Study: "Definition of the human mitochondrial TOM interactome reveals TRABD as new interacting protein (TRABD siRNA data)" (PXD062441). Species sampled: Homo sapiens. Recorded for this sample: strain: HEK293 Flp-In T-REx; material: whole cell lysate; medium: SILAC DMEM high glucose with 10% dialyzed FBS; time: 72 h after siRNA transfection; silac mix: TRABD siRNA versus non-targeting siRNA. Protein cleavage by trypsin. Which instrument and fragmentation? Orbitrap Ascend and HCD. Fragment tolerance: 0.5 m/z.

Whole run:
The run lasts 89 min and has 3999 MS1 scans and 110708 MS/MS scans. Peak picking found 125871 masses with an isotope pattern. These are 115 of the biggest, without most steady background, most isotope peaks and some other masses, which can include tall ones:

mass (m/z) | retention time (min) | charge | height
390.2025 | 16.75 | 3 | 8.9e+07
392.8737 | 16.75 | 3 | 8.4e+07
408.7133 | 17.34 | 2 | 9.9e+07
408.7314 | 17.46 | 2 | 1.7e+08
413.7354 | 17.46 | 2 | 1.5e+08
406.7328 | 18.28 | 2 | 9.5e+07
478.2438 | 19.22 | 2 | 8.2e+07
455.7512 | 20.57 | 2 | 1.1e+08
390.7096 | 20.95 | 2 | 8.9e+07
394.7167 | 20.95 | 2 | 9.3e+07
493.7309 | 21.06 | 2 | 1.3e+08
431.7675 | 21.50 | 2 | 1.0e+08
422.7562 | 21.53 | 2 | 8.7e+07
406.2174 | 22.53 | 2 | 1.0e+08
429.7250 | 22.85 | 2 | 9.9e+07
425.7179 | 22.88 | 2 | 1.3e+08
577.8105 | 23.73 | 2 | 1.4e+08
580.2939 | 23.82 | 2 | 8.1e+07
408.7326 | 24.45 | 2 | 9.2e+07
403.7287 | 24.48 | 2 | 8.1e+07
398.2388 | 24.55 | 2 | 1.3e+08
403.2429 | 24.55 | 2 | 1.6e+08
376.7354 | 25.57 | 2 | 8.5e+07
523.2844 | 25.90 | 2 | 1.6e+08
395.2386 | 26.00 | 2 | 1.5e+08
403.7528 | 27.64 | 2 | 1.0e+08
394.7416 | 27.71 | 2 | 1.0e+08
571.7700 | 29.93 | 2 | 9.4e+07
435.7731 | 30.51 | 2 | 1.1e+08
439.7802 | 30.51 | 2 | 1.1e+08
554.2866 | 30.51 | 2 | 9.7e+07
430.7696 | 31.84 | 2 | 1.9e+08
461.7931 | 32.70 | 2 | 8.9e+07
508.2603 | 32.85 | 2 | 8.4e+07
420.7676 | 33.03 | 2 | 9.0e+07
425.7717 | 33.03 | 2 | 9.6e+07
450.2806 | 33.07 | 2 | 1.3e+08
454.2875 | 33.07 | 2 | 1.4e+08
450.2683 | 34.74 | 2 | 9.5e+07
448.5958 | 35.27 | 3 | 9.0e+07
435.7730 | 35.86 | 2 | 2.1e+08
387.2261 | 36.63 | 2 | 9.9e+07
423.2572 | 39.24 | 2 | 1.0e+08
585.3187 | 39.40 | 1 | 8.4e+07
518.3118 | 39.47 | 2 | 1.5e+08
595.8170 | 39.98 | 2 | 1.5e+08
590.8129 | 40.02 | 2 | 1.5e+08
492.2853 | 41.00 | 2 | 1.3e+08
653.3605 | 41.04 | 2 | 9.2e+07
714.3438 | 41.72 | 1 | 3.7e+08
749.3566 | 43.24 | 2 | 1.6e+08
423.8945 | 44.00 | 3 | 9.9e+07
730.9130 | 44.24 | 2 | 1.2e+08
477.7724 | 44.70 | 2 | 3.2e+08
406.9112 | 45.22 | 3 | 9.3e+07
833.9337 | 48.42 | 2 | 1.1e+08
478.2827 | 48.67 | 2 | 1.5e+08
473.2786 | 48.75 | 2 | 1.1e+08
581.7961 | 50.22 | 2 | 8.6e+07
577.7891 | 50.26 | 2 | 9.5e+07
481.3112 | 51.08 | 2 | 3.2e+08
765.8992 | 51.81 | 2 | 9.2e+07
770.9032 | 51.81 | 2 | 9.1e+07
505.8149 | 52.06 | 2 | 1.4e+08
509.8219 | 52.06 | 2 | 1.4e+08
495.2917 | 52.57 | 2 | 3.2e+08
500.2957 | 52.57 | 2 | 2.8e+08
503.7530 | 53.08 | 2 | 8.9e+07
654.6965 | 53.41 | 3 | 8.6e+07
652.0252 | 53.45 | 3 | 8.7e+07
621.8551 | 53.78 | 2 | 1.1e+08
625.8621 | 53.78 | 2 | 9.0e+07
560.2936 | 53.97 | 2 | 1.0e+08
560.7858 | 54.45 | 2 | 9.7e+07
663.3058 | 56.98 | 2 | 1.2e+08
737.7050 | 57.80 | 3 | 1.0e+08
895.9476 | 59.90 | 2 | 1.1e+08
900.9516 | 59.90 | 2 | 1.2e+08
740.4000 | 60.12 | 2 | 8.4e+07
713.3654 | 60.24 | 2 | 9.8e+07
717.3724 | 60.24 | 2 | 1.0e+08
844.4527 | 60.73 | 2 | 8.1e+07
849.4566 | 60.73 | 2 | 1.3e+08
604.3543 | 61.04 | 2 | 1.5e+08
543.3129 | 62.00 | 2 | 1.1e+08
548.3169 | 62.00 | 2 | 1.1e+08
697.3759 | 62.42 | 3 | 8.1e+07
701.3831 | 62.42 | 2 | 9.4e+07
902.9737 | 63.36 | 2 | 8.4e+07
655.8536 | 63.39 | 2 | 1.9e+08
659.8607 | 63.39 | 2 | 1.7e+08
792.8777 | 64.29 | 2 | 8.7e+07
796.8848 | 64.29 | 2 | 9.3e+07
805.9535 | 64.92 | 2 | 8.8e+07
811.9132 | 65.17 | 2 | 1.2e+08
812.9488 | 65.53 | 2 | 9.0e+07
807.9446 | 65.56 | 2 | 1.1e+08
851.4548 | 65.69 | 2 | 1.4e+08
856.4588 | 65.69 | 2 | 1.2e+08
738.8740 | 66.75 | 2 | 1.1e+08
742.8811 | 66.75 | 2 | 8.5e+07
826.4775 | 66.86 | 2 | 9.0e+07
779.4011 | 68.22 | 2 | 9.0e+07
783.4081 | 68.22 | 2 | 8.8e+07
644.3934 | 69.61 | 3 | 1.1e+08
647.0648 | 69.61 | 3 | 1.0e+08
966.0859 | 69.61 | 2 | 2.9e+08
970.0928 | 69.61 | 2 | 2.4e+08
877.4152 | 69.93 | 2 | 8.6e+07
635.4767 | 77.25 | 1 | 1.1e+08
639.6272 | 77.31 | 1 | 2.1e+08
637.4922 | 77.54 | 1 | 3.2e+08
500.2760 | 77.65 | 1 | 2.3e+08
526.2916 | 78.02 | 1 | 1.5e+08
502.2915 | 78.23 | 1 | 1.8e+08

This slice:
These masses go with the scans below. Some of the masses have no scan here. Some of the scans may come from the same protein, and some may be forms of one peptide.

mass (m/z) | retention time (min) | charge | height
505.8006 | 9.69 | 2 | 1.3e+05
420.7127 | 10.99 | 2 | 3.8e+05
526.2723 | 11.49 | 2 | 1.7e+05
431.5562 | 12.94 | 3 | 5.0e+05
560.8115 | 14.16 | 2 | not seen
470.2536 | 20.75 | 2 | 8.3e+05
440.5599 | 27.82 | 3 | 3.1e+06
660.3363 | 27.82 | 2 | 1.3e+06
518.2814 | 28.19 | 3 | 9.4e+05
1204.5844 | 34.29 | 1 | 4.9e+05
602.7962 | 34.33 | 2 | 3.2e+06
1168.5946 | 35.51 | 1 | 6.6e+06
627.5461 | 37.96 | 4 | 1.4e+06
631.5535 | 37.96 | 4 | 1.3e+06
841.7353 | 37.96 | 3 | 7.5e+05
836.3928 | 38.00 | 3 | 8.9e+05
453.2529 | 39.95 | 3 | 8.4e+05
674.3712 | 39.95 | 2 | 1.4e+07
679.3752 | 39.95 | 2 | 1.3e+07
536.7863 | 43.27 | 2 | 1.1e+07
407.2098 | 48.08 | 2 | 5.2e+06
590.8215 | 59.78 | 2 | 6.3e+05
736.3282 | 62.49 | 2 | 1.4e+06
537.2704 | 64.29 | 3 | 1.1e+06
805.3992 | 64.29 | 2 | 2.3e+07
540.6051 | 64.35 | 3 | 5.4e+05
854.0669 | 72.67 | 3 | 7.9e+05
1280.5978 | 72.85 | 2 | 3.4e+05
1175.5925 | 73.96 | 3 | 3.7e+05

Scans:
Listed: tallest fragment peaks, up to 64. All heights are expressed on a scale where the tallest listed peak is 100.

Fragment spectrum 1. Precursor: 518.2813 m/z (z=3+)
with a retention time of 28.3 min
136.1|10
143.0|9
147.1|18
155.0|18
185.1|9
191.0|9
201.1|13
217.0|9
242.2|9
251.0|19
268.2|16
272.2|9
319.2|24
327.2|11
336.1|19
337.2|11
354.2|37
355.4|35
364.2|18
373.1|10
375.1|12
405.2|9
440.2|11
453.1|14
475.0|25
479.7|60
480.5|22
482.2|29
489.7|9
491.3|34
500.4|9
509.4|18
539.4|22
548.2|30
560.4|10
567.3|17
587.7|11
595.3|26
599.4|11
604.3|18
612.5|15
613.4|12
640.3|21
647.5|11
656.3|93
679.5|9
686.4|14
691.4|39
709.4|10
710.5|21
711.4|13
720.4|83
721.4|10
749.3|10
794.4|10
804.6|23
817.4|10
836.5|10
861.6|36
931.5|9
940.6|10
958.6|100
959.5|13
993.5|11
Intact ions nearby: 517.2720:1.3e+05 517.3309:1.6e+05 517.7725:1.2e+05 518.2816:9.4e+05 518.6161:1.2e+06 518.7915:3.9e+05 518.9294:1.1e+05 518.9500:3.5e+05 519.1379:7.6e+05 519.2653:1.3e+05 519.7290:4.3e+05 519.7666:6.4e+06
Leading candidate: IKSEHPGLSIGDTAK
Estimated confidence: 0.99
Matched peaks: 958.6 -> y10; 656.3 -> y13²⁺; 720.4 -> y14²⁺; 479.7 -> y10²⁺; 691.4 -> y7; 861.6 -> y9; 491.3 -> y5; 595.3 -> b5; 319.2 -> y3; 804.6 -> y8; 147.1 -> y1; 604.3 -> y6; 567.3 -> a5; 959.5 -> y10 isotope; 375.1 -> b7²⁺; 560.4 -> b11²⁺; 242.2 -> b2

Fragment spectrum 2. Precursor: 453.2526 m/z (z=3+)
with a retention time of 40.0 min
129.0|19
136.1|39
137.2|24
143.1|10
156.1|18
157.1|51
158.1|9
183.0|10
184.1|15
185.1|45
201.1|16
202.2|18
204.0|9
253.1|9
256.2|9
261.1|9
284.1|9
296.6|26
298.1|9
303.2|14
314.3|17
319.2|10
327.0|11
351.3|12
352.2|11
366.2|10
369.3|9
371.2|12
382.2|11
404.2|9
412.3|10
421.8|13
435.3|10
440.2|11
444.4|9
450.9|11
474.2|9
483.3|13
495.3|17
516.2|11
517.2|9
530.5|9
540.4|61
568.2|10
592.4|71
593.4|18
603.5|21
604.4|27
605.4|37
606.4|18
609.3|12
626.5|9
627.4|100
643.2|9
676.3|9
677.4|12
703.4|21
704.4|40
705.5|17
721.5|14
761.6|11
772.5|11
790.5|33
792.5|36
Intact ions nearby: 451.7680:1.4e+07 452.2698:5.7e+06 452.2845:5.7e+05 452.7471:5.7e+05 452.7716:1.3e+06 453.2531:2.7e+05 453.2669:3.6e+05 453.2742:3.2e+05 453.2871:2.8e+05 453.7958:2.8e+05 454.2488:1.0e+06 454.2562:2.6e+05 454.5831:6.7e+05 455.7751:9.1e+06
Leading candidate: ALIAAQYSGAQVR[+10.0083]
Estimated confidence: 0.99
Matched peaks: 627.4 -> y6; 540.4 -> y5; 157.1 -> a2; 185.1 -> y1 or b2; 136.1 -> Imm-Y; 790.5 -> y7; 495.3 -> y9²⁺; 314.3 -> y6²⁺; 483.3 -> y4; 351.3 -> b4-H2O; 440.2 -> b5; 366.2 -> b7²⁺; 412.3 -> y3; 369.3 -> b4

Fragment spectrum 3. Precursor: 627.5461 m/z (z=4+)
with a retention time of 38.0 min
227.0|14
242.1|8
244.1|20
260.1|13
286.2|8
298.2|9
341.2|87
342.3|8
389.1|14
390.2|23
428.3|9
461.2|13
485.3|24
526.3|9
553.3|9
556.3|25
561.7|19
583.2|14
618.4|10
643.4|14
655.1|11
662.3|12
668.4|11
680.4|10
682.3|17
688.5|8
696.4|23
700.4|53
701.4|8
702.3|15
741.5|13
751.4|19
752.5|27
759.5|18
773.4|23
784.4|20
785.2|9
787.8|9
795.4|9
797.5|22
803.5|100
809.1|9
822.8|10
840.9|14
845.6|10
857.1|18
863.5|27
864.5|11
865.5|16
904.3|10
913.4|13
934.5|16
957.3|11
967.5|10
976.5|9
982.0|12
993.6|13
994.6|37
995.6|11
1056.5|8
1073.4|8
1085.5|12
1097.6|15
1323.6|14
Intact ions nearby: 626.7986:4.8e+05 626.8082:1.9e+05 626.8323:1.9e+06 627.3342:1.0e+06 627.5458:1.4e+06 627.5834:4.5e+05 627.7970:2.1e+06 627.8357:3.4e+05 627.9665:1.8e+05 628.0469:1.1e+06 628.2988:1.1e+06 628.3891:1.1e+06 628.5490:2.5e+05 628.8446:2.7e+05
Leading candidate: VGEVC[+57.0215]HITC[+57.0215]KPEYAYGSAGSPPK
Estimated confidence: 0.99
Matched peaks: 803.5 -> y22³⁺; 341.2 -> y3; 700.4 -> y8; 863.5 -> y9; 556.3 -> y6; 485.3 -> y5; 244.1 -> y2; 857.1 -> y16²⁺; 682.3 -> b6; 934.5 -> y10; 1097.6 -> y11; 643.4 -> y7; 1323.6 -> y13; 913.4 -> y17²⁺; 982.0 -> y18²⁺; 662.3 -> y13²⁺; 864.5 -> y9 isotope; 822.8 -> b14²⁺; 967.5 -> b17-H2O²⁺; 795.4 -> b7; 428.3 -> y4; 787.8 -> b13²⁺ or b22³⁺; 976.5 -> b17²⁺; 1056.5 -> b9; 286.2 -> b3; 701.4 -> y8 isotope

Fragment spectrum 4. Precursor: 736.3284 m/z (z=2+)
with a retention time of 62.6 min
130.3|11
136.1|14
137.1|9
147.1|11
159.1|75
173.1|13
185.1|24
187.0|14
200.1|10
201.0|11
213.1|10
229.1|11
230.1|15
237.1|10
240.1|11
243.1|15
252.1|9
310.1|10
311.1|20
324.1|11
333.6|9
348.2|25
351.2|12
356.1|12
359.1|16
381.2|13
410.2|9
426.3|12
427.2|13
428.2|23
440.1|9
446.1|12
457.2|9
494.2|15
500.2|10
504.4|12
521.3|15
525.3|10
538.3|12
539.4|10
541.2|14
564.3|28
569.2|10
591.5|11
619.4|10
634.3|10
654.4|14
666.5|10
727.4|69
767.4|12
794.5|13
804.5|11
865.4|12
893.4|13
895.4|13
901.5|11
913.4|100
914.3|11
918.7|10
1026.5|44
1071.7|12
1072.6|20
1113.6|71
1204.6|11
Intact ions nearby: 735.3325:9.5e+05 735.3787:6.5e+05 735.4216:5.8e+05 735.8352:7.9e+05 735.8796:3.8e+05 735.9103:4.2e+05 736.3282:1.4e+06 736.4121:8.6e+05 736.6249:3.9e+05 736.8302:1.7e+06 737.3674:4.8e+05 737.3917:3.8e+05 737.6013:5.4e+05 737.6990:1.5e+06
Leading candidate: DGWSLWYSEYR[+10.0083]
Estimated confidence: 0.99
Matched peaks: 913.4 -> y6; 159.1 -> Imm-W; 1113.6 -> y8; 1026.5 -> y7; 564.3 -> y4; 348.2 -> y2; 185.1 -> y1; 428.2 -> b4-H2O; 359.1 -> b3; 136.1 -> Imm-Y; 541.2 -> b5-H2O; 173.1 -> b2; 895.4 -> y6-H2O; 446.1 -> b4; 914.3 -> y6 isotope; 457.2 -> y6²⁺

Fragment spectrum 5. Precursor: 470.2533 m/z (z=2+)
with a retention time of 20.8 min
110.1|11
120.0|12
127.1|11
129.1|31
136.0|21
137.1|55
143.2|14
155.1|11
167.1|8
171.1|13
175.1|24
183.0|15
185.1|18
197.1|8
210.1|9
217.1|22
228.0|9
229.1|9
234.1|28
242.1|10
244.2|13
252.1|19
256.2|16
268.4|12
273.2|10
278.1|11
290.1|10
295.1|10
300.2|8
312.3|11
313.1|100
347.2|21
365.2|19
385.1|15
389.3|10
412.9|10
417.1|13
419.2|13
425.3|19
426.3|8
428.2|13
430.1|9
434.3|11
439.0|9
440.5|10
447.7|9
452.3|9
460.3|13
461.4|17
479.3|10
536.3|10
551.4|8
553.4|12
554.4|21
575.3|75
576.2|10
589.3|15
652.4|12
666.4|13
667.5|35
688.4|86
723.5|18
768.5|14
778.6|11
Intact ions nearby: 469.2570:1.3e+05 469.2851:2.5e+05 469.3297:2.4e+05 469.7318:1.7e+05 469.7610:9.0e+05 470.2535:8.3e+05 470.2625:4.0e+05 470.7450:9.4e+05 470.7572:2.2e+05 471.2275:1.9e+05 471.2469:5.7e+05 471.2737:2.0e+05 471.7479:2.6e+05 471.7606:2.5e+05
Leading candidate: DK[+8.0142]LFDQR[+10.0083]
Estimated confidence: 0.99
Matched peaks: 313.1 -> y2; 688.4 -> y5; 575.3 -> y4; 234.1 -> b2-H2O; 347.2 -> b3-H2O; 365.2 -> b3; 252.1 -> b2; 185.1 -> y1; 461.4 -> parent-H2O²⁺; 428.2 -> y3; 120.0 -> Imm-F; 576.2 -> y4 isotope; 295.1 -> y2-H2O; 167.1 -> y1-H2O

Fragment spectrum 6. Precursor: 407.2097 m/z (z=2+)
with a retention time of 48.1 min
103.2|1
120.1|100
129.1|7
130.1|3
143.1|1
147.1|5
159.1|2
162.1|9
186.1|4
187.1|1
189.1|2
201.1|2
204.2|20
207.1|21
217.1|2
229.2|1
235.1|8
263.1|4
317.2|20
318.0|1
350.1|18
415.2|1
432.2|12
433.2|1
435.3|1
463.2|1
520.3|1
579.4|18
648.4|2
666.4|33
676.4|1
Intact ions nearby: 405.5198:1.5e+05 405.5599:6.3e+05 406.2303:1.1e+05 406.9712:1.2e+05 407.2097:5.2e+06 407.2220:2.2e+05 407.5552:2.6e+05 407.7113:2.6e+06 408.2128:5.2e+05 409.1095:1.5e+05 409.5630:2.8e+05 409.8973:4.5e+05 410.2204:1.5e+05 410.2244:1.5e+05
Leading candidate: FSFDLGK
Estimated confidence: 0.99
Matched peaks: 666.4 -> y6; 207.1 -> a2; 204.2 -> y2; 317.2 -> y3; 579.4 -> y5; 432.2 -> y4; 235.1 -> b2; 129.1 -> y1-H2O; 147.1 -> y1; 186.1 -> y2-H2O; 648.4 -> y6-H2O; 433.2 -> y4 isotope

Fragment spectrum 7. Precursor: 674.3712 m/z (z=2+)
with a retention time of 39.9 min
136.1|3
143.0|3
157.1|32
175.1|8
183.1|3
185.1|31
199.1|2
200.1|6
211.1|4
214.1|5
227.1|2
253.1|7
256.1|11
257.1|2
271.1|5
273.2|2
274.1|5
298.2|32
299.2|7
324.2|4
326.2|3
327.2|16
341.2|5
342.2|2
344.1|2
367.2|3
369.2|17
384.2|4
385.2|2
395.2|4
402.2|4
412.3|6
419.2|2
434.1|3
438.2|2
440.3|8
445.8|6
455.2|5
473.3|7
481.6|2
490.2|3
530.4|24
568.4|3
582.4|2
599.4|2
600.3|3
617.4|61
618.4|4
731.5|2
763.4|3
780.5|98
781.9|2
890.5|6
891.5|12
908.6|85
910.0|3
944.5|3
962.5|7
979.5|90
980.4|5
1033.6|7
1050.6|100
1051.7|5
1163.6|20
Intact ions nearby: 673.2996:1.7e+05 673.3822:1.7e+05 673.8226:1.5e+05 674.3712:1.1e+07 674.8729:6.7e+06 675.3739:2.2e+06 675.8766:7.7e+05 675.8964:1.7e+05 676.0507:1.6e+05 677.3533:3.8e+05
Relative to scan 2, the neutral mass is about 10.01 Da lighter. Shared peaks include that scan's b4 and b5. Moved by the same mass: that scan's y3 to 402.2, y4 to 473.3, y5 to 530.4, y6 to 617.4, y7 to 780.5.
Leading candidate: ALIAAQYSGAQVR
Estimated confidence: 0.99
Matched peaks: 1050.6 -> y10; 780.5 -> y7; 979.5 -> y9; 908.6 -> y8; 617.4 -> y6; 298.2 -> b3; 157.1 -> a2; 185.1 -> b2; 530.4 -> y5; 1163.6 -> y11; 369.2 -> b4; 891.5 -> y8-NH3; 256.1 -> y2-H2O; 175.1 -> y1; 440.3 -> b5; 1033.6 -> y10-NH3; 962.5 -> y9-NH3; 473.3 -> y4; 412.3 -> a5; 890.5 -> y8-H2O; 980.4 -> y9 isotope; 274.1 -> y2; 1051.7 -> y10 isotope; 341.2 -> a4; 402.2 -> y3; 618.4 -> y6 isotope; 384.2 -> y3-H2O; 490.2 -> y9²⁺; 568.4 -> b6; 763.4 -> y7-NH3; 600.3 -> y6-NH3; 136.1 -> Imm-Y; 731.5 -> b7; 599.4 -> y6-H2O

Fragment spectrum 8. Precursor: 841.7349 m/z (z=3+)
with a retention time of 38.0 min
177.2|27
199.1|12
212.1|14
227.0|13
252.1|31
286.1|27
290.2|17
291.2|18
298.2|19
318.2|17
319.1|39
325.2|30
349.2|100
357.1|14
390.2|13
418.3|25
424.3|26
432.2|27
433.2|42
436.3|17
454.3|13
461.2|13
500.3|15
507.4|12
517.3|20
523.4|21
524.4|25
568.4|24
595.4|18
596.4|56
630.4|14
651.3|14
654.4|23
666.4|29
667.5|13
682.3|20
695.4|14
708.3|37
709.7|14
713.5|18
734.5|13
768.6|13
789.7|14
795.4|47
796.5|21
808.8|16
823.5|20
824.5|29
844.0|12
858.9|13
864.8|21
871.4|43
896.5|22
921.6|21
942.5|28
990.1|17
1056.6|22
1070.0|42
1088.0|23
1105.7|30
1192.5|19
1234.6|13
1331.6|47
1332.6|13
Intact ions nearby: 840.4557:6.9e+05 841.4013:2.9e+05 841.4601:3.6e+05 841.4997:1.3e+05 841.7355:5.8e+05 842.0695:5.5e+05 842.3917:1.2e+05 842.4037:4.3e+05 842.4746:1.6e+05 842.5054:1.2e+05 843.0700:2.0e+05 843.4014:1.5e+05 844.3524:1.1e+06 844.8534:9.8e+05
Relative to scan 3, this peptide measures about 16.03 Da heavier. Recurring here: scan 3's b3, b6, b7 and b9. Shifted by that mass, divided by the ion's charge: that scan's y16²⁺ to 864.8, y17²⁺ to 921.6, y18²⁺ to 990.1.
Leading candidate: VGEVC[+57.0215]HITC[+57.0215]K[+8.0142]PEYAYGSAGSPPK[+8.0142]
Estimated confidence: 0.99
Matched peaks: 349.2 -> y3; 1331.6 -> y13; 795.4 -> b7; 871.4 -> y9; 1070.0 -> y19²⁺; 708.3 -> y8; 252.1 -> y2; 1105.7 -> y11; 666.4 -> y13²⁺; 942.5 -> y10; 286.1 -> b3; 418.3 -> y4-H2O; 1088.0 -> b20²⁺; 1056.6 -> b9; 896.5 -> b8; 864.8 -> y16²⁺; 921.6 -> y17²⁺; 796.5 -> b7 isotope; 682.3 -> b6; 1192.5 -> b10; 990.1 -> y18²⁺; 436.3 -> y4; 651.3 -> y7; 1234.6 -> y12; 734.5 -> y14²⁺; 1332.6 -> y13 isotope

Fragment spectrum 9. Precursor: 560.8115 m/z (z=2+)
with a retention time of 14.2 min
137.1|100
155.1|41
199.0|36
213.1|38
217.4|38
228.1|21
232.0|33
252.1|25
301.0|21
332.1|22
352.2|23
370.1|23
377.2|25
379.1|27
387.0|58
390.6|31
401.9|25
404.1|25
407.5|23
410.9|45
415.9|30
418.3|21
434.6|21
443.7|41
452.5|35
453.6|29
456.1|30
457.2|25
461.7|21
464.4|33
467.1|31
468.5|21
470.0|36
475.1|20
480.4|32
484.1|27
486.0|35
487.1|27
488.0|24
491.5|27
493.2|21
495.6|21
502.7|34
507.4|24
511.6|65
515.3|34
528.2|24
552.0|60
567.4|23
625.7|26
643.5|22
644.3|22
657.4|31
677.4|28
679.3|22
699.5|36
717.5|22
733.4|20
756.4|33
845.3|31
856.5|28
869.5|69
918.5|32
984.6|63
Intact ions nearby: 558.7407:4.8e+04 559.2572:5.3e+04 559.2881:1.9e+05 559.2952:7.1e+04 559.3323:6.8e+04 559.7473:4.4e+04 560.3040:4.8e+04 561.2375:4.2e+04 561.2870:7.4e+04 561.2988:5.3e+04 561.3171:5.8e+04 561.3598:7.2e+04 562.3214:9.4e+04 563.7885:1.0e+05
Leading candidate: K[+8.0142]DIVEASSQK[+8.0142]
Estimated confidence: 0.99
Matched peaks: 137.1 -> y1-H2O; 869.5 -> y8; 984.6 -> y9; 552.0 -> parent-H2O²⁺; 155.1 -> y1; 464.4 -> b4; 756.4 -> y7; 657.4 -> y6; 379.1 -> y7²⁺; 252.1 -> b2; 528.2 -> y5; 352.2 -> y3-H2O; 733.4 -> b7-H2O

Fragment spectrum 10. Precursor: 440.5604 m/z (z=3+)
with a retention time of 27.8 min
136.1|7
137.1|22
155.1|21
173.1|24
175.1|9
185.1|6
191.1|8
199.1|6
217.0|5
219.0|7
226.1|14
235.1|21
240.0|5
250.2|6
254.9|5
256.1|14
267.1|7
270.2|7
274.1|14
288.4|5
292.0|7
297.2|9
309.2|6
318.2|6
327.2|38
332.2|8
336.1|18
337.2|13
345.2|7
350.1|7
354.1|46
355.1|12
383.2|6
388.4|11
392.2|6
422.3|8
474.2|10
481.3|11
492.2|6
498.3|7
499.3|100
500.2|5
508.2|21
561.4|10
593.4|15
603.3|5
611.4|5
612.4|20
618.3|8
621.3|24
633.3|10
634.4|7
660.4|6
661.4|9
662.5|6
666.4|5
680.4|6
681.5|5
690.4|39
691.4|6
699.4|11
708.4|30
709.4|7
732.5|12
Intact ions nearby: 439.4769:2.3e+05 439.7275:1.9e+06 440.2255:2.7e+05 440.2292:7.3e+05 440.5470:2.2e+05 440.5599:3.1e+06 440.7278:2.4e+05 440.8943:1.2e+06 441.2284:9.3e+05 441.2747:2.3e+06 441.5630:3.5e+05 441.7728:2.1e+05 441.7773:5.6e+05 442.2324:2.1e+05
Leading candidate: SEHPGLSIGDTAK[+8.0142]
Estimated confidence: 0.99
Matched peaks: 499.3 -> y5; 354.1 -> b3; 327.2 -> y3; 708.4 -> b7; 621.3 -> b6; 137.1 -> y1-H2O; 155.1 -> y1; 508.2 -> b5; 612.4 -> y6; 336.1 -> b3-H2O; 226.1 -> b4²⁺ or y2; 355.1 -> b3 isotope; 699.4 -> y7; 481.3 -> y5-H2O; 709.4 -> b7 isotope; 309.2 -> y3-H2O; 250.2 -> y5²⁺; 199.1 -> b2-H2O; 500.2 -> y5 isotope; 217.0 -> b2; 603.3 -> b6-H2O

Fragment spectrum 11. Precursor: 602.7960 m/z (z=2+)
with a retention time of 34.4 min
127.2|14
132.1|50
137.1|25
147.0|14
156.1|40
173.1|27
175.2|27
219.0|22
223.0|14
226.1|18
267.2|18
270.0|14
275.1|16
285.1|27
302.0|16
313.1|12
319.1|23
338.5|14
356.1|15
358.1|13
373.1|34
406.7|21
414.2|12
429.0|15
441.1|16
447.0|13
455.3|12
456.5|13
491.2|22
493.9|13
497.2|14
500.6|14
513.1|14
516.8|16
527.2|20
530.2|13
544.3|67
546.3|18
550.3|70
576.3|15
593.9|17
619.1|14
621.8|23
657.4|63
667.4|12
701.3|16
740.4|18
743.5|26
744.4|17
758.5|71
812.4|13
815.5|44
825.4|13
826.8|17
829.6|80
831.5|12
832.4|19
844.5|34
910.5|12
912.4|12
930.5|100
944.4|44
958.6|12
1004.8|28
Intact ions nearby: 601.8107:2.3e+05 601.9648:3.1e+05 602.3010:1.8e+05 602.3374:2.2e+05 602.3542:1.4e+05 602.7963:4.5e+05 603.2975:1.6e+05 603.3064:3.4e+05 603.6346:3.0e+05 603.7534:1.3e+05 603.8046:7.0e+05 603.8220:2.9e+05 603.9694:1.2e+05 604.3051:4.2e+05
Leading candidate: MDSLEEPQKK
Estimated confidence: 0.90
Matched peaks: 930.5 -> b8; 758.5 -> y6; 219.0 -> a2; 740.4 -> y6-H2O; 593.9 -> parent-H2O²⁺; 275.1 -> y2; 576.3 -> b5; 429.0 -> b4-H2O; 147.0 -> y1; 447.0 -> b4; 958.6 -> y8; 912.4 -> b8-H2O

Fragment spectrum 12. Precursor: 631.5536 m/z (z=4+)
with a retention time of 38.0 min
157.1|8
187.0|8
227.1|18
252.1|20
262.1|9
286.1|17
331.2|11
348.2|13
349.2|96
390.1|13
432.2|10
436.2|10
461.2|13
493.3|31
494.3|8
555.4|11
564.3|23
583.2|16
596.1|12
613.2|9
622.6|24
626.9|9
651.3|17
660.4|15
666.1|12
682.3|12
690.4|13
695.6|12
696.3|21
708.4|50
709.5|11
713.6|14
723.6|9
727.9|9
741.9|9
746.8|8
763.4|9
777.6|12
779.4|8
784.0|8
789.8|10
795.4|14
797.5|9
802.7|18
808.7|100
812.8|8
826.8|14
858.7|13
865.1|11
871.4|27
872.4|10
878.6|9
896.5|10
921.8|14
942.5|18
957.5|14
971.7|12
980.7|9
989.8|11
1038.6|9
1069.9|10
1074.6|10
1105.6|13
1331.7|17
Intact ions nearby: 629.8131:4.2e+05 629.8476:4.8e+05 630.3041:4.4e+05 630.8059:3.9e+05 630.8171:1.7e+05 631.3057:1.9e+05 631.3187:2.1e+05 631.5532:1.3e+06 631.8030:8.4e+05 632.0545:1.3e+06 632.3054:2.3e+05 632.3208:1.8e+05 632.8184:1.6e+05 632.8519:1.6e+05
Same neutral mass as scan 8, at another charge and at about the same time. The peaks in common include scan 8's y8, y9, y10, y11, y13, y16²⁺, y17²⁺ and y19²⁺.
Leading candidate: VGEVC[+57.0215]HITC[+57.0215]K[+8.0142]PEYAYGSAGSPPK[+8.0142]
Estimated confidence: 0.99
Matched peaks: 808.7 -> y22³⁺; 349.2 -> y3; 708.4 -> y8; 493.3 -> y5; 871.4 -> y9; 564.3 -> y6; 252.1 -> y2; 942.5 -> y10; 286.1 -> b3; 1331.7 -> y13; 651.3 -> y7; 826.8 -> b14²⁺; 795.4 -> b7; 921.8 -> y17²⁺; 1105.6 -> y11; 690.4 -> y8-H2O; 682.3 -> b6; 865.1 -> y16²⁺; 709.5 -> y8 isotope; 331.2 -> y3-H2O; 896.5 -> b8; 1069.9 -> y19²⁺; 872.4 -> y9 isotope; 436.2 -> y4; 980.7 -> b17²⁺; 157.1 -> b2; 494.3 -> y5 isotope; 746.8 -> y20³⁺

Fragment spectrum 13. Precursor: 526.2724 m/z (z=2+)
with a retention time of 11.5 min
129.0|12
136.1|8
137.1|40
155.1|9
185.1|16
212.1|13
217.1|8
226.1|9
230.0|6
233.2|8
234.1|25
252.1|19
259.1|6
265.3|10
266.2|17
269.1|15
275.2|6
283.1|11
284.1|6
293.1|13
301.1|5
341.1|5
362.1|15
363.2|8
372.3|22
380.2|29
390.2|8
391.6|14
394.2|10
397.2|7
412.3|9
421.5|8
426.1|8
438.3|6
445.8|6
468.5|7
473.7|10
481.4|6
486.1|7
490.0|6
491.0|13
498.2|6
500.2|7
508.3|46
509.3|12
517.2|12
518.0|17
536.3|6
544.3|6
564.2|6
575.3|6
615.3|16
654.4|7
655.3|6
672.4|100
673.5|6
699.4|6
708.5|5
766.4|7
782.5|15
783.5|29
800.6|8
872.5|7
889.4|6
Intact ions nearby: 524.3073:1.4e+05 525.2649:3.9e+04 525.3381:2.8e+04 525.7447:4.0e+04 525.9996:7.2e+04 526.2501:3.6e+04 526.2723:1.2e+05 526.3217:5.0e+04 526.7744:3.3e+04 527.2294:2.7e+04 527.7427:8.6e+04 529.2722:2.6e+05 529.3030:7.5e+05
Leading candidate: DK[+8.0142]QPYEQK[+8.0142]
Estimated confidence: 0.99
Matched peaks: 672.4 -> y5; 137.1 -> y1-H2O; 380.2 -> b3; 234.1 -> b2-H2O; 252.1 -> b2; 266.2 -> y2-NH3; 782.5 -> y6-H2O; 362.1 -> b3-H2O; 517.2 -> parent-H2O²⁺; 283.1 -> y2; 394.2 -> y3-H2O; 265.3 -> y2-H2O; 412.3 -> y3; 155.1 -> y1; 136.1 -> Imm-Y; 654.4 -> y5-H2O; 575.3 -> y4; 673.5 -> y5 isotope

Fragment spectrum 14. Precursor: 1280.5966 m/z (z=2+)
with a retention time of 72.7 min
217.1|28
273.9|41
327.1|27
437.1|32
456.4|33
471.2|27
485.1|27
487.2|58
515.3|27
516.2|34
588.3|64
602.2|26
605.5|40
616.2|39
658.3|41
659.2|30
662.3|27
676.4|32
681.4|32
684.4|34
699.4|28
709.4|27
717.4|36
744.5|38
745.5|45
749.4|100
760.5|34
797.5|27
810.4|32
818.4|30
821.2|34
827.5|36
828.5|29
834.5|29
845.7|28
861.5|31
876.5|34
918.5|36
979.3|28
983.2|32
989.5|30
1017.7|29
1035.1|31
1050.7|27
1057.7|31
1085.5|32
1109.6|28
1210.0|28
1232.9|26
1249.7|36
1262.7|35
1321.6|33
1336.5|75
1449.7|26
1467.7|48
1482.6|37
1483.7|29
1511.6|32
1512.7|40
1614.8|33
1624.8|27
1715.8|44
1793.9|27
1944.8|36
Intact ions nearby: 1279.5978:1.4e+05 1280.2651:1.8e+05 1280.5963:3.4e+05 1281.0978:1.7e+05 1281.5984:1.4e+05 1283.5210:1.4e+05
Leading candidate: FPEELTQTFMSC[+57.0215]NLITGMFQR[+10.0083]
Estimated confidence: 0.90
Matched peaks: 749.4 -> y6; 1336.5 -> y11; 1467.7 -> y12; 1715.8 -> y14; 616.2 -> b5; 827.5 -> b7-H2O; 1249.7 -> y10; 717.4 -> b6; 1944.8 -> y16; 1614.8 -> y13; 217.1 -> a2; 699.4 -> b6-H2O; 485.1 -> b4-H2O; 1793.9 -> b15-H2O; 1449.7 -> y12-H2O

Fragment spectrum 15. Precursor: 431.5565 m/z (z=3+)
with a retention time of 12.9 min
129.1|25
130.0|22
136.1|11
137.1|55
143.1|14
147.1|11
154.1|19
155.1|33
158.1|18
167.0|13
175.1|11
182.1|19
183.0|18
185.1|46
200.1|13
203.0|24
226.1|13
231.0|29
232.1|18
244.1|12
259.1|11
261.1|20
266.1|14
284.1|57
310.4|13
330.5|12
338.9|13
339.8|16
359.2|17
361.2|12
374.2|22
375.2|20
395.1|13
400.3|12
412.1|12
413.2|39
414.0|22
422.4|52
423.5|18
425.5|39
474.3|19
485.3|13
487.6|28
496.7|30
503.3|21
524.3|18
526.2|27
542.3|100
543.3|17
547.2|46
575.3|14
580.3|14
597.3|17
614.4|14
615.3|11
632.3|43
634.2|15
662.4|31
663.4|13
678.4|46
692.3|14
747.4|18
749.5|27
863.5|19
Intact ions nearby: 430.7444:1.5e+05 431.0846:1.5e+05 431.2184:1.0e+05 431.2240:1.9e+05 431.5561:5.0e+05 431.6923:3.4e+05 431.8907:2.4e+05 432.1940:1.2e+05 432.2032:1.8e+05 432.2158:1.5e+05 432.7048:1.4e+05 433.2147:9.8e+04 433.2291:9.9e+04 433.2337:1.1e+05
Leading candidate: QATENAK[+8.0142]EEVR[+10.0083]
Estimated confidence: 0.99
Matched peaks: 542.3 -> y4; 284.1 -> y2; 185.1 -> y1; 678.4 -> y5; 547.2 -> y9²⁺; 425.5 -> parent-H2O³⁺; 413.2 -> y3; 496.7 -> y8²⁺; 526.2 -> b5-H2O; 749.5 -> y6; 863.5 -> y7; 182.1 -> b2-H2O; 543.3 -> y4 isotope; 339.8 -> y5²⁺; 200.1 -> b2

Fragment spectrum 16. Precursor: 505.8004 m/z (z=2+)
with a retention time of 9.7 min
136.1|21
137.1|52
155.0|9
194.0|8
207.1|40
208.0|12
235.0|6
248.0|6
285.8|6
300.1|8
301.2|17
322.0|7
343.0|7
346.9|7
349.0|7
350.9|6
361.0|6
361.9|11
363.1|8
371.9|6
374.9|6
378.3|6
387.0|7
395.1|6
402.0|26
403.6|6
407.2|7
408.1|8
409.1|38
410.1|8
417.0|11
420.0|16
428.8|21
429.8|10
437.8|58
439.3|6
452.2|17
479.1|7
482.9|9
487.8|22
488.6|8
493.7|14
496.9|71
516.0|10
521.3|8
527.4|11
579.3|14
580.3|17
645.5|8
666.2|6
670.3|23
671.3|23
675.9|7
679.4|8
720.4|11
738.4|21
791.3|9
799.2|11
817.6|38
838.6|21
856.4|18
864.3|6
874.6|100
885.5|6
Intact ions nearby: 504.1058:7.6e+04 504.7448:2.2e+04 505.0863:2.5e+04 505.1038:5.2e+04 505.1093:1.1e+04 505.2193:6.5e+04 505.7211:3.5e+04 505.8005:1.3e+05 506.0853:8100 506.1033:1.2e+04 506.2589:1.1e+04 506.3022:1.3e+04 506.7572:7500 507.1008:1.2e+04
Leading candidate: K[+8.0142]GPGR[+10.0083]PTGSK[+8.0142]
Estimated confidence: 0.98
Matched peaks: 874.6 -> y9; 496.9 -> parent-H2O²⁺; 437.8 -> y9²⁺; 137.1 -> y1-H2O; 817.6 -> y8; 409.1 -> y8²⁺; 838.6 -> b9-H2O; 428.8 -> b9²⁺ or y9-H2O²⁺; 856.4 -> b9; 720.4 -> y7; 155.0 -> y1; 194.0 -> b2; 479.1 -> y5-H2O

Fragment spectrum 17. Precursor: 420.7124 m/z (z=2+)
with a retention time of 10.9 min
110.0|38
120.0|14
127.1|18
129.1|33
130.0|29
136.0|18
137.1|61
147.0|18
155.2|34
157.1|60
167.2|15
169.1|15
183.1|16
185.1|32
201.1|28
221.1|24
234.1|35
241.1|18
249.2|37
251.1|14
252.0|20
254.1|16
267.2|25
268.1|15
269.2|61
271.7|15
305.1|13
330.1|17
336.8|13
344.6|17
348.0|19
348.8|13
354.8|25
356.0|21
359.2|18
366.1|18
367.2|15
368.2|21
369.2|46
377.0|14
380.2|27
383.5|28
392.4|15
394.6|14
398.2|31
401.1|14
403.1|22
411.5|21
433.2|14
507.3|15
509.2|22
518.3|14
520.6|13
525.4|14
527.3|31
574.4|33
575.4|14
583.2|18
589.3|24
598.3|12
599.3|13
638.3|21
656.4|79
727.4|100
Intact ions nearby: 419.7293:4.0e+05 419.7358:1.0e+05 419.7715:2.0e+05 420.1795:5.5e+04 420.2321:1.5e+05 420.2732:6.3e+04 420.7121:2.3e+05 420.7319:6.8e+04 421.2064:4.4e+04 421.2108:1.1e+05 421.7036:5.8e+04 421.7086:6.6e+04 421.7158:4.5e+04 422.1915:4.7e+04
Leading candidate: LAEEENK[+8.0142]
Estimated confidence: 0.99
Matched peaks: 727.4 -> y6; 656.4 -> y5; 137.1 -> y1-H2O; 269.2 -> y2; 157.1 -> a2; 155.2 -> y1; 185.1 -> b2; 398.2 -> y3; 527.3 -> y4; 380.2 -> y3-H2O; 638.3 -> y5-H2O; 167.2 -> b2-H2O

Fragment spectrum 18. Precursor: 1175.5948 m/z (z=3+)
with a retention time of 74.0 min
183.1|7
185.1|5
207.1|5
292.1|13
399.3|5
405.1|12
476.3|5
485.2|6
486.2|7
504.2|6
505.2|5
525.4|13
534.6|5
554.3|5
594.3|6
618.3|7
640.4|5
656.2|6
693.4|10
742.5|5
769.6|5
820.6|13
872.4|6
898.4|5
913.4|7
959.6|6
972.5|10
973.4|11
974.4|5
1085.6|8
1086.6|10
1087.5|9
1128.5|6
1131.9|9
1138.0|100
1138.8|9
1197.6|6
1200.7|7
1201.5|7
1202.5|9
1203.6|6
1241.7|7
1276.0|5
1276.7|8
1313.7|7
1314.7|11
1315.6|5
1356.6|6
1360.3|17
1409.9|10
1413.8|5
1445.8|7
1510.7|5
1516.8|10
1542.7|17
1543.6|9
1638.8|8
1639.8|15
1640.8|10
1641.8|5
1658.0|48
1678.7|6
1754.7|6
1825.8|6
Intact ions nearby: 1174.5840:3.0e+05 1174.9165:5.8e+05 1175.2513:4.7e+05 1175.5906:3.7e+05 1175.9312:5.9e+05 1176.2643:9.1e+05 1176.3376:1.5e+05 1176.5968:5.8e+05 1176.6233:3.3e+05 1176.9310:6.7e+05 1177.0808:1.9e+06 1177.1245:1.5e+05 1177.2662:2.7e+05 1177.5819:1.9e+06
Leading candidate: IPPNATLVFEVELFEFK[+8.0142]GEDLTEEEDGGIIR[+10.0083]
Estimated confidence: 0.99
Matched peaks: 1138.0 -> y30³⁺; 1658.0 -> y29²⁺; 1360.3 -> y23²⁺; 1542.7 -> y14; 525.4 -> y5; 405.1 -> b4-NH3; 1409.9 -> y24²⁺; 1516.8 -> y26²⁺; 1543.6 -> y14 isotope; 913.4 -> y16²⁺; 1241.7 -> y11; 183.1 -> a2; 1825.8 -> y16; 1356.6 -> y12; 594.3 -> b6; 1128.5 -> y10; 1678.7 -> y15; 769.6 -> y7; 898.4 -> y8; 185.1 -> y1; 640.4 -> y6; 476.3 -> b5-NH3

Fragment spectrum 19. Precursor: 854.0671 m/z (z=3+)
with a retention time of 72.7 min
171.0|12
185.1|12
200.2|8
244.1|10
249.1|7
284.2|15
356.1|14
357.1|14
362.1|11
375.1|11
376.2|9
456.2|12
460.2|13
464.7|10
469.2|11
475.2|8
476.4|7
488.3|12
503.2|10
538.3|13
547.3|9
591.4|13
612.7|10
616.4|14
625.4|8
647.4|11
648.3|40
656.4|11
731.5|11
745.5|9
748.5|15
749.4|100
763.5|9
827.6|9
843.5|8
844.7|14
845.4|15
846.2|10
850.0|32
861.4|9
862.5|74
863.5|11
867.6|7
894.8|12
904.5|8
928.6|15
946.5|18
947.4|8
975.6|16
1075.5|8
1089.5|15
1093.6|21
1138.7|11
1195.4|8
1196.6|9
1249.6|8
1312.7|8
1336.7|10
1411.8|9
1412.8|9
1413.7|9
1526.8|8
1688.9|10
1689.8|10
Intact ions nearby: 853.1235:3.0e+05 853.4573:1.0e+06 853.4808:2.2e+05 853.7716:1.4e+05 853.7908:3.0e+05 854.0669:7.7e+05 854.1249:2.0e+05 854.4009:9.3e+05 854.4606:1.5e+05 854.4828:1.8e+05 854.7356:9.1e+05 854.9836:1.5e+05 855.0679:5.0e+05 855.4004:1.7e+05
The same neutral mass as scan 14, at another charge and at about the same time. The peaks in common include that scan's b5, y6, y10 and y11.
Leading candidate: FPEELTQTFMSC[+57.0215]NLITGMFQR[+10.0083]
Estimated confidence: 0.99
Matched peaks: 749.4 -> y6; 862.5 -> y7; 648.3 -> y5; 850.0 -> b14²⁺; 1093.6 -> b9; 946.5 -> b8; 975.6 -> y8; 1089.5 -> y9; 845.4 -> b7; 616.4 -> b5; 356.1 -> b3-H2O; 460.2 -> y3; 591.4 -> y4; 488.3 -> y8²⁺; 185.1 -> y1; 656.4 -> b11²⁺; 863.5 -> y7 isotope; 375.1 -> y6²⁺; 647.4 -> b11-H2O²⁺; 612.7 -> b10²⁺; 1336.7 -> y11; 503.2 -> b4; 547.3 -> b9²⁺; 625.4 -> y10²⁺; 1249.6 -> y10; 1075.5 -> b9-H2O; 947.4 -> b8 isotope

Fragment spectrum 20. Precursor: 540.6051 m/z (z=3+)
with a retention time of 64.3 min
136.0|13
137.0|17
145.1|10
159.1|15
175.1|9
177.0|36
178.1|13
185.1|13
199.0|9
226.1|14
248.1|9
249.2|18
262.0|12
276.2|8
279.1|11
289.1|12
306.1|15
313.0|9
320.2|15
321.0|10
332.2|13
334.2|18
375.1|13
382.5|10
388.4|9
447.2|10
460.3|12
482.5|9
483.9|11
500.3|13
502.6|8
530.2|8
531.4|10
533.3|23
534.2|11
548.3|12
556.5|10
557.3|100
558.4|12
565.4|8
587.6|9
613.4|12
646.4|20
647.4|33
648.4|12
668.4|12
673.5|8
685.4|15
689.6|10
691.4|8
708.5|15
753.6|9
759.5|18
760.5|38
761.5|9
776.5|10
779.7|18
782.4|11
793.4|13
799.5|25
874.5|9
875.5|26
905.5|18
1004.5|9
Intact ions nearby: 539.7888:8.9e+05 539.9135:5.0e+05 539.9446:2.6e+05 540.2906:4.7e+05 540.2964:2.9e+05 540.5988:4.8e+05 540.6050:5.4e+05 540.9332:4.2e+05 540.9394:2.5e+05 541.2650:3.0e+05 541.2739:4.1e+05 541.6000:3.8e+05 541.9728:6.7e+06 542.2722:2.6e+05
Leading candidate: WFLTC[+57.0215]INQPQFR[+10.0083]
Estimated confidence: 0.99
Matched peaks: 557.3 -> y4; 799.5 -> y6; 334.2 -> b2; 708.5 -> b5 or y11-H2O²⁺; 685.4 -> y5; 185.1 -> y1; 332.2 -> y2; 558.4 -> y4 isotope; 460.3 -> y3; 548.3 -> b4; 447.2 -> b3; 587.6 -> y9²⁺

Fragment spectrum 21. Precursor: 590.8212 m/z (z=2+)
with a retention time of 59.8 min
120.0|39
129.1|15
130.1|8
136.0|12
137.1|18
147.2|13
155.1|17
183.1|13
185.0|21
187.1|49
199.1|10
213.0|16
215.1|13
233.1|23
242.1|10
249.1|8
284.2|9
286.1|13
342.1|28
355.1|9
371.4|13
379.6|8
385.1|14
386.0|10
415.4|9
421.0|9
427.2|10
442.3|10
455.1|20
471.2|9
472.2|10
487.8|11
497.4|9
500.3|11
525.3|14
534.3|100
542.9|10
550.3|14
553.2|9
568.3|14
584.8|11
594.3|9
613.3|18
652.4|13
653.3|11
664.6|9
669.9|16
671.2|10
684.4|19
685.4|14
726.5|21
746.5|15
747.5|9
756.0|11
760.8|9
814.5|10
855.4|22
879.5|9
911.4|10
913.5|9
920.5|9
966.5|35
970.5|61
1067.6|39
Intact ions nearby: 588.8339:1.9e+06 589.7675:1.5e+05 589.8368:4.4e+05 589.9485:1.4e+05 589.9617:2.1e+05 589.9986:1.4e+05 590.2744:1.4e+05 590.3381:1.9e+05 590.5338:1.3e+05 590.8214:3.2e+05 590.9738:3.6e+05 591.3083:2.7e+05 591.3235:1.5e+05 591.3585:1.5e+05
Leading candidate: IPDEIIDMVK[+8.0142]
Estimated confidence: 0.99
Matched peaks: 534.3 -> y9²⁺; 970.5 -> y8; 1067.6 -> y9; 855.4 -> y7; 726.5 -> y6; 455.1 -> b4; 137.1 -> y1-H2O; 613.3 -> y5; 155.1 -> y1; 385.1 -> y3; 550.3 -> b5-H2O; 568.3 -> b5; 183.1 -> a2; 500.3 -> y4; 427.2 -> a4

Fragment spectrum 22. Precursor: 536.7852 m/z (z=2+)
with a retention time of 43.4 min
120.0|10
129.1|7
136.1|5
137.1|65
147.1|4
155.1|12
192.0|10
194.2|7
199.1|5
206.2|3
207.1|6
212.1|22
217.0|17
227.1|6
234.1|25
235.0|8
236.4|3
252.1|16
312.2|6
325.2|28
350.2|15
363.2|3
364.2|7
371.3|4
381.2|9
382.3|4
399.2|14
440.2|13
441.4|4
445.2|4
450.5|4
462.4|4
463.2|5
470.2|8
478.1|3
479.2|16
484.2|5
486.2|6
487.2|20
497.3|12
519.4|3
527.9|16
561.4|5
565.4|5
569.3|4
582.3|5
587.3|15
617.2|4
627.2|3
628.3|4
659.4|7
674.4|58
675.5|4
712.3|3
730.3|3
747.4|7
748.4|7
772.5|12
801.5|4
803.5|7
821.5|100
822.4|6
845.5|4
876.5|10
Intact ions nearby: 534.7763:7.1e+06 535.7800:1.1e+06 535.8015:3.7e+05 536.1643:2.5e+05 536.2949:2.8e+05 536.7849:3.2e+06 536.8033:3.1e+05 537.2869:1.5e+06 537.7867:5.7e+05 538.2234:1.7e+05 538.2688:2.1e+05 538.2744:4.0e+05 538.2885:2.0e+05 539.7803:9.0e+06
Leading candidate: DK[+8.0142]FSFDLGK[+8.0142]
Estimated confidence: 0.99
Matched peaks: 821.5 -> y7; 137.1 -> y1-H2O; 674.4 -> y6; 325.2 -> y3; 234.1 -> b2-H2O; 212.1 -> y2; 252.1 -> b2; 527.9 -> parent-H2O²⁺; 479.2 -> y8²⁺; 587.3 -> y5; 399.2 -> b3; 440.2 -> y4; 155.1 -> y1; 120.0 -> Imm-F; 381.2 -> b3-H2O; 194.2 -> y2-H2O; 748.4 -> b6; 822.4 -> y7 isotope; 486.2 -> b4; 569.3 -> y5-H2O; 675.5 -> y6 isotope; 441.4 -> y4 isotope; 730.3 -> b6-H2O

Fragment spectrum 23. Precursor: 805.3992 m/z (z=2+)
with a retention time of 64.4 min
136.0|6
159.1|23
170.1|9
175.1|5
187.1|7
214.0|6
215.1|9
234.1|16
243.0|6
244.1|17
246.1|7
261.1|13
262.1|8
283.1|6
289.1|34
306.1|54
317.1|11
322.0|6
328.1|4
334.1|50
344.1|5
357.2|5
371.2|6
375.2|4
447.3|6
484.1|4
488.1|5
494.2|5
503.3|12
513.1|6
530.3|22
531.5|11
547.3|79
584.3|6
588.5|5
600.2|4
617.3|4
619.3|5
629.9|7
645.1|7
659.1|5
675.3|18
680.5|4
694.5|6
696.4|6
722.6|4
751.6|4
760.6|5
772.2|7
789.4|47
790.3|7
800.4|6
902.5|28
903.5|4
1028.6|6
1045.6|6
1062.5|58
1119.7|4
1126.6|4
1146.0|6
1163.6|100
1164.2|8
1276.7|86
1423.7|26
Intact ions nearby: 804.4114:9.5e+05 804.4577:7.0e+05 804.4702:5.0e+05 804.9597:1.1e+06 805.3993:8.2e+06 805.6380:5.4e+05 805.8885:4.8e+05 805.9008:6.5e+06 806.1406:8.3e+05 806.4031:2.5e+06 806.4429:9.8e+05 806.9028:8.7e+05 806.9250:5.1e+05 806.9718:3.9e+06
Compared with scan 20, the neutral mass is about 10.01 Da lighter. Recurring here: that scan's b2 and b3. Shifted by that mass: that scan's y1 to 175.1, y4 to 547.3, y5 to 675.3, y6 to 789.4.
Leading candidate: WFLTC[+57.0215]INQPQFR
Estimated confidence: 0.99
Matched peaks: 1163.6 -> y9; 1276.7 -> y10; 547.3 -> y4; 1062.5 -> y8; 306.1 -> a2; 334.1 -> b2; 789.4 -> y6; 902.5 -> y7; 1423.7 -> y11; 530.3 -> b4-H2O or y4-NH3; 675.3 -> y5; 317.1 -> b2-NH3; 790.3 -> y6 isotope; 447.3 -> b3; 175.1 -> y1; 903.5 -> y7 isotope

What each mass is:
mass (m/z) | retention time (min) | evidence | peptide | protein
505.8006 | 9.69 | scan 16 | K[+8.0142]GPGR[+10.0083]PTGSK[+8.0142] | HMGB2
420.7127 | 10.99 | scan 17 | LAEEENK[+8.0142] | FKBP4
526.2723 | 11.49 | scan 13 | DK[+8.0142]QPYEQK[+8.0142] | HMGB2
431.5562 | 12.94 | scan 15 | QATENAK[+8.0142]EEVR[+10.0083] | EEF1G
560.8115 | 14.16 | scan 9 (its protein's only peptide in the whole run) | K[+8.0142]DIVEASSQK[+8.0142] | CMTR1 (rests on one peptide)
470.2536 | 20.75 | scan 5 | DK[+8.0142]LFDQR[+10.0083] | FKBP4
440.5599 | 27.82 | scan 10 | SEHPGLSIGDTAK[+8.0142] | HMGB2
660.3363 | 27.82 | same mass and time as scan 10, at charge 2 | SEHPGLSIGDTAK[+8.0142] | HMGB2
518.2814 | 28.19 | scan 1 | IKSEHPGLSIGDTAK | HMGB2
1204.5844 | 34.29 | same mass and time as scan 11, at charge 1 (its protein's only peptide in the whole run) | MDSLEEPQKK | ATF7IP (rests on one peptide)
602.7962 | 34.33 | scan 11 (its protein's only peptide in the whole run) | MDSLEEPQKK | ATF7IP (rests on one peptide)
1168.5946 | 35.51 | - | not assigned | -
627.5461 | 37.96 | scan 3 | VGEVC[+57.0215]HITC[+57.0215]KPEYAYGSAGSPPK | FKBP4
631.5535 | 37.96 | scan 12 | VGEVC[+57.0215]HITC[+57.0215]K[+8.0142]PEYAYGSAGSPPK[+8.0142] | FKBP4
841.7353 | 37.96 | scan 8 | VGEVC[+57.0215]HITC[+57.0215]K[+8.0142]PEYAYGSAGSPPK[+8.0142] | FKBP4
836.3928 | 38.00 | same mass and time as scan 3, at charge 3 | VGEVC[+57.0215]HITC[+57.0215]KPEYAYGSAGSPPK | FKBP4
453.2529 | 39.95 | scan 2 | ALIAAQYSGAQVR[+10.0083] | EEF1G
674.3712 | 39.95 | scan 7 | ALIAAQYSGAQVR | EEF1G
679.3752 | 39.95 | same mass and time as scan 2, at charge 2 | ALIAAQYSGAQVR[+10.0083] | EEF1G
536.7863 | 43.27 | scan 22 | DK[+8.0142]FSFDLGK[+8.0142] | FKBP4
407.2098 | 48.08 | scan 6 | FSFDLGK | FKBP4
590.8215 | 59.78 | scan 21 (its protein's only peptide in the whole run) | IPDEIIDMVK[+8.0142] | LSM4 (rests on one peptide)
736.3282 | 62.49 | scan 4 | DGWSLWYSEYR[+10.0083] | EEF1G
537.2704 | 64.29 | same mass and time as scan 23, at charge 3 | WFLTC[+57.0215]INQPQFR | EEF1G
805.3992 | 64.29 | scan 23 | WFLTC[+57.0215]INQPQFR | EEF1G
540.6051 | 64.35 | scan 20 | WFLTC[+57.0215]INQPQFR[+10.0083] | EEF1G
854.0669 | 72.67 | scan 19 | FPEELTQTFMSC[+57.0215]NLITGMFQR[+10.0083] | EEF1G
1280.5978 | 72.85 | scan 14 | FPEELTQTFMSC[+57.0215]NLITGMFQR[+10.0083] | EEF1G
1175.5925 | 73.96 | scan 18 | IPPNATLVFEVELFEFK[+8.0142]GEDLTEEEDGGIIR[+10.0083] | FKBP4

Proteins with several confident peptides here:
- Scans 1, 10, 13 and 16: 4 peptides of High mobility group protein B2 (HMGB2, P26583). These scans cover residues 113-127, 140-147 and 173-182 of its 209 residues.
- Scans 2, 4, 7, 14, 15, 19, 20 and 23: 5 peptides of Elongation factor 1-gamma (EEF1G, P26641). These scans cover residues 18-30, 126-136, 190-201 and 317-348 of its 437 residues.
- Scans 3, 5, 6, 8, 12, 17, 18 and 22: 6 peptides of Peptidyl-prolyl cis-trans isomerase FKBP4 (FKBP4, Q02790). These scans cover residues 75-83, 99-152, 180-186 and 418-424 of its 459 residues.